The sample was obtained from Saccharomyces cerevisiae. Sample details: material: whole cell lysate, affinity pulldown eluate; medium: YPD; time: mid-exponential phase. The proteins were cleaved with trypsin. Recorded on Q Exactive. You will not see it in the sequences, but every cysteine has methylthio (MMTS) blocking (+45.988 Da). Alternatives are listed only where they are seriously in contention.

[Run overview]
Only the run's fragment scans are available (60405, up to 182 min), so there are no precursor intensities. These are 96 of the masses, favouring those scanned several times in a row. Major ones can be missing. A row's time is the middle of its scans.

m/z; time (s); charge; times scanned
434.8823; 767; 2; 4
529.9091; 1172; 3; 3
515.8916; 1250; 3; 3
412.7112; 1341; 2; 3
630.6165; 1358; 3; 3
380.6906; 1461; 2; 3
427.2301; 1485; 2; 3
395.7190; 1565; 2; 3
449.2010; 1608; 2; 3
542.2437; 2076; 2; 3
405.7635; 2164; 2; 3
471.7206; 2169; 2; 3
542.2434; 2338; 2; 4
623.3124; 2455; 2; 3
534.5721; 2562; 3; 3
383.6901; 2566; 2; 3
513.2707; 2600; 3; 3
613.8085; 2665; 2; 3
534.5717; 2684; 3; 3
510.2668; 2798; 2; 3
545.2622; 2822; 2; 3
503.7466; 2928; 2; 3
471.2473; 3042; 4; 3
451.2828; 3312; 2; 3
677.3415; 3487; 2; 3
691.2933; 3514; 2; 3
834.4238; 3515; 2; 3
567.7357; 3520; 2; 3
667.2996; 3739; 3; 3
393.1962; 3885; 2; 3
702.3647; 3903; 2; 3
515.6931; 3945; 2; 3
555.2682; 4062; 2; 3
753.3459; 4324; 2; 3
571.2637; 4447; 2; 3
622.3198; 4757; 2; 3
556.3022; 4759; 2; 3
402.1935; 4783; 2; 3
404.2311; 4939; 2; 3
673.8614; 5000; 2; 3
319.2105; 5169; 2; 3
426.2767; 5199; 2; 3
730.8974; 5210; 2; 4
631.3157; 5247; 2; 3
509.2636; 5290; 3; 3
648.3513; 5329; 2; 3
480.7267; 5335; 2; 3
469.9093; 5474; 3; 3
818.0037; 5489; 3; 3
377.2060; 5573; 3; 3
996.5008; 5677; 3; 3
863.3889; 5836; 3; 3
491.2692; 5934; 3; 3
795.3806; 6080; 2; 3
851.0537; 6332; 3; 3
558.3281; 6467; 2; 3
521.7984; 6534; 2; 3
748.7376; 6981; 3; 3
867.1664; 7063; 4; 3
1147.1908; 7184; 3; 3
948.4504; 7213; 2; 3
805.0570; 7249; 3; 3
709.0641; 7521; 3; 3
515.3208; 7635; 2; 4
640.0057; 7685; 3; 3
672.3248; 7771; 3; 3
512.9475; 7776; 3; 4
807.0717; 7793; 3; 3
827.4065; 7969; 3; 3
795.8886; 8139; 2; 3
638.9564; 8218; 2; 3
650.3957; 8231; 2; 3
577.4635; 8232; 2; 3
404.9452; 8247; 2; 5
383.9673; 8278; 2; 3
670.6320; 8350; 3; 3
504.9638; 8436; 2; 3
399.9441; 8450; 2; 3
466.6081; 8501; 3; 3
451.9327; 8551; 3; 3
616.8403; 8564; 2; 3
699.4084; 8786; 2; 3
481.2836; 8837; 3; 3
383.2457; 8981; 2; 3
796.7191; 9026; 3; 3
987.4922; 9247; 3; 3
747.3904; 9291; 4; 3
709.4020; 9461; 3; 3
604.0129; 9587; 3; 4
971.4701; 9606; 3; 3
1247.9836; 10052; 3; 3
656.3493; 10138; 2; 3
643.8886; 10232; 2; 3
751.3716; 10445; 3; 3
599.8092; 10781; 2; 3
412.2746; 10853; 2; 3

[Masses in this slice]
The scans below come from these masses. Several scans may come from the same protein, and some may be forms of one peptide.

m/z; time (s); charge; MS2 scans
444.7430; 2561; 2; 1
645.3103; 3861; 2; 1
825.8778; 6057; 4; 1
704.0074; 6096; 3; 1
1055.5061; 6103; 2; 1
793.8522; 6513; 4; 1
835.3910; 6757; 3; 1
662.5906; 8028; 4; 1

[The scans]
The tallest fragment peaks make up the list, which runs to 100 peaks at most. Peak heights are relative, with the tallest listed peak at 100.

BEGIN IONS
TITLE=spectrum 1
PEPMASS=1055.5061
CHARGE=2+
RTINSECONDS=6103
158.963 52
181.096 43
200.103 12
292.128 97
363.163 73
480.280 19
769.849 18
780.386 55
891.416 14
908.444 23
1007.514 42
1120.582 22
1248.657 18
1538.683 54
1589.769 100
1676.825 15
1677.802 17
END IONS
Assignments: y4 480.280 | y8 780.386 | y9 908.444 | y10 1007.514 | y13 1248.657 | y16 1589.769 | b2 292.128 | b3 363.163 | y9-17 891.416 | QA internal 200.103
Leading candidate: YQAASPDEGALVQGGADLGYK
Certainty: 0.99

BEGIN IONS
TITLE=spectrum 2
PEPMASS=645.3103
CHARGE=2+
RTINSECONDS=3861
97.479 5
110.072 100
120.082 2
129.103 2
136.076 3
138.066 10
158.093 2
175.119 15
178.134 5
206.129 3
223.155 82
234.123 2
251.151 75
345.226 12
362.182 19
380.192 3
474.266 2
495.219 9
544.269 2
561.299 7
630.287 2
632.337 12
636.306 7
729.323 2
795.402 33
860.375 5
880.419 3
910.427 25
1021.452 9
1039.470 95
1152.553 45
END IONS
Assignments: y1 175.119 | y3 345.226 | y4 474.266 | y5 561.299 | y6 632.337 | y7 795.402 | y8 910.427 | y9 1039.470 | y10 1152.553 | b2 251.151 | b3 380.192 | b4 495.219 | b6 729.323 | y1-17 158.093 | y5-17 544.269 | y9-18 1021.452 | b3-18 362.182 | a2 223.155 | precursor-18^2+ 636.306 | H immonium 110.072 | Y immonium 136.076
Leading candidate: HLEDYASEGLR
Certainty: 0.99

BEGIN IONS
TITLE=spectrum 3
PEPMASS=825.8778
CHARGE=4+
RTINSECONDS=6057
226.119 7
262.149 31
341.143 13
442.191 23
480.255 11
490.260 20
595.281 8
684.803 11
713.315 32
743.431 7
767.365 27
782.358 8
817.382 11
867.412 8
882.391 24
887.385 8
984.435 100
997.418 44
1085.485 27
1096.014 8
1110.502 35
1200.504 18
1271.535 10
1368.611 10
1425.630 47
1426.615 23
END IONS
Assignments: y2 262.149 | y4 490.260 | y6 767.365 | y7 882.391 | y8 997.418 | y9 1110.502
Leading candidate: KKGPESFEMNHYNAVTNNELDDNYLDSR
Certainty: 0.90

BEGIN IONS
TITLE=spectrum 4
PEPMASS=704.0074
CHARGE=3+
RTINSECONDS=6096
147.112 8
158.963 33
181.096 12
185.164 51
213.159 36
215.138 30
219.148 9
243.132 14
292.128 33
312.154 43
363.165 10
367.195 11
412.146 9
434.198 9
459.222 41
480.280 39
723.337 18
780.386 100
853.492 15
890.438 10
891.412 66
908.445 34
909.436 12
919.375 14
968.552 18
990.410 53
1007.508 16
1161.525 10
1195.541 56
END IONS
Same neutral mass as scan 1, at another charge and at about the same time. Recurring here: scan 1's b2, b3, y4, y8, y9 and y10.
Assignments: y1 147.112 | y3 367.195 | y4 480.280 | y8 780.386 | y9 908.445 | y10 1007.508 | b2 292.128 | b3 363.165 | b4 434.198 | b9 919.375 | b10 990.410 | y9-18 890.438 | y9-17 891.412 | LV-28 internal 185.164 | LV internal 213.159
Leading candidate: YQAASPDEGALVQGGADLGYK
Certainty: 0.99

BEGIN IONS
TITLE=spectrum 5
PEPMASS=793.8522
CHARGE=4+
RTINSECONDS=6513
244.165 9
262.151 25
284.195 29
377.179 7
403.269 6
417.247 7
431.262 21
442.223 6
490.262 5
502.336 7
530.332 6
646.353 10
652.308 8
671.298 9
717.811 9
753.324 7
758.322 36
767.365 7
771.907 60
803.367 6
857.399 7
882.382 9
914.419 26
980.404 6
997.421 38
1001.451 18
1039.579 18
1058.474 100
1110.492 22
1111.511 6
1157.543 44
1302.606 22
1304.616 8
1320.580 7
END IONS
Relative to scan 3, this peptide measures about 128.10 Da lighter. Recurring here: that scan's y2, y4, y6, y7, y8 and y9.
Assignments: y2 262.151 | y3 377.179 | y4 490.262 | y6 767.365 | y7 882.382 | y8 997.421 | y9 1110.492 | b11 1320.580 | b12^2+ 717.811 | b13^2+ 753.324 | y8-17 980.404 | b7-17 758.322
Leading candidate: KGPESFEMNHYNAVTNNELDDNYLDSR
Certainty: 0.90

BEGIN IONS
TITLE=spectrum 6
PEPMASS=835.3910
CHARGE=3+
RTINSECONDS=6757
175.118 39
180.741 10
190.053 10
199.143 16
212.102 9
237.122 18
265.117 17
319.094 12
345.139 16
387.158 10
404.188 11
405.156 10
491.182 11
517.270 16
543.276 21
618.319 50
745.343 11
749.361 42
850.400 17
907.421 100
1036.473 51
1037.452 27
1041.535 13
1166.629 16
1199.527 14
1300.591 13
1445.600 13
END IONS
Assignments: y1 175.118 | y3 404.188 | y4 517.270 | y5 618.319 | y6 749.361 | y7 850.400 | y8 907.421 | y9 1036.473 | y10 1199.527 | y11 1300.591 | b2 199.143 | b5 543.276 | b10 1041.535 | y3-17 387.158 | PN internal 212.102 | YT-28 internal 237.122 | YT internal 265.117 | SEQ internal 345.139
Leading candidate: VVSEQPNSSLYTYEGTMTLNDR
Certainty: 0.99

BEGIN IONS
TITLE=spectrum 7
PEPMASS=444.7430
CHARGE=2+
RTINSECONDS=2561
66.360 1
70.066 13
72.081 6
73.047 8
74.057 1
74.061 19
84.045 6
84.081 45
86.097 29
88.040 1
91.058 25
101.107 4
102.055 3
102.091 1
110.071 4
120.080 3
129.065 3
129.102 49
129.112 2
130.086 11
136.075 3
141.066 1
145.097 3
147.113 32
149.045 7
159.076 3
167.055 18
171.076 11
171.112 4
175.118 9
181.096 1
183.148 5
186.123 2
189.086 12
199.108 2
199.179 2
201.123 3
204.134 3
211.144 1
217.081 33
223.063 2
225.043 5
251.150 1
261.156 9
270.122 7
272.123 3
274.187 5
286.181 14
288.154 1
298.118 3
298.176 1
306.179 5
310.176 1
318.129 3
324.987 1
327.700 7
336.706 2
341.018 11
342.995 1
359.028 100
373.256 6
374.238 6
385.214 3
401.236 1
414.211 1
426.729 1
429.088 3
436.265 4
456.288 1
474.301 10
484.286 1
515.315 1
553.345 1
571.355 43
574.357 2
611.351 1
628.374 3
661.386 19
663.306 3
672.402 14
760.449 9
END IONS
Assignments: y1 175.118 | y2 274.187 | y3 373.256 | y4 474.301 | y5 571.355 | y5^2+ 286.181 | y6 672.402 | y6^2+ 336.706 | b2 217.081 | b3 318.129 | y4-18 456.288 | y5-18 553.345 | y6-18^2+ 327.700 | y7-18^2+ 385.214 | a1 74.061 | a2 189.086 | PTV internal 298.176 | P immonium 70.066 | V immonium 72.081 | D immonium 88.040 | R immonium 129.112
Leading candidate: TDTPTVVR
Certainty: 0.99

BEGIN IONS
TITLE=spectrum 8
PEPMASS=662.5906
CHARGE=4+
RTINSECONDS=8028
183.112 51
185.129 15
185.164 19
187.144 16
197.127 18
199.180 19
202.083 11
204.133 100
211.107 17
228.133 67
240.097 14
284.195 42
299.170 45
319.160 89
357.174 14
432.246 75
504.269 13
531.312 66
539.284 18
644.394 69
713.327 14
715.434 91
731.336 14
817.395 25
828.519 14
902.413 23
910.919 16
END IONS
Assignments: y2 204.133 | y3 319.160 | y4 432.246 | y5 531.312 | y6 644.394 | y7 715.434 | y8 828.519 | b2 228.133 | b3 299.170 | b2-17 211.107 | AL internal 185.129 | ALV internal 284.195 | LNE internal 357.174
Leading candidate: INALNEHQLSTHDMNTLALVIDGK
Certainty: 0.90

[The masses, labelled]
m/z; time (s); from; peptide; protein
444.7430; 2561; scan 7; TDTPTVVR; DRS2
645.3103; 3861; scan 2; HLEDYASEGLR; DRS2
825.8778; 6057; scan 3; KKGPESFEMNHYNAVTNNELDDNYLDSR; DRS2
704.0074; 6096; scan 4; YQAASPDEGALVQGGADLGYK; DRS2
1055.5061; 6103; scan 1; YQAASPDEGALVQGGADLGYK; DRS2
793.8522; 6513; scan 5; KGPESFEMNHYNAVTNNELDDNYLDSR; DRS2
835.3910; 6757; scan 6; VVSEQPNSSLYTYEGTMTLNDR; DRS2
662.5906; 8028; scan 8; INALNEHQLSTHDMNTLALVIDGK; DRS2

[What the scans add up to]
- Scans 1, 2, 3, 4, 5, 6, 7 and 8: 7 peptides of Phospholipid-transporting ATPase DRS2 (DRS2, P39524). These scans cover residues 128-155, 370-391, 536-543, 648-668, 745-755 and 877-900 of its 1355 residues.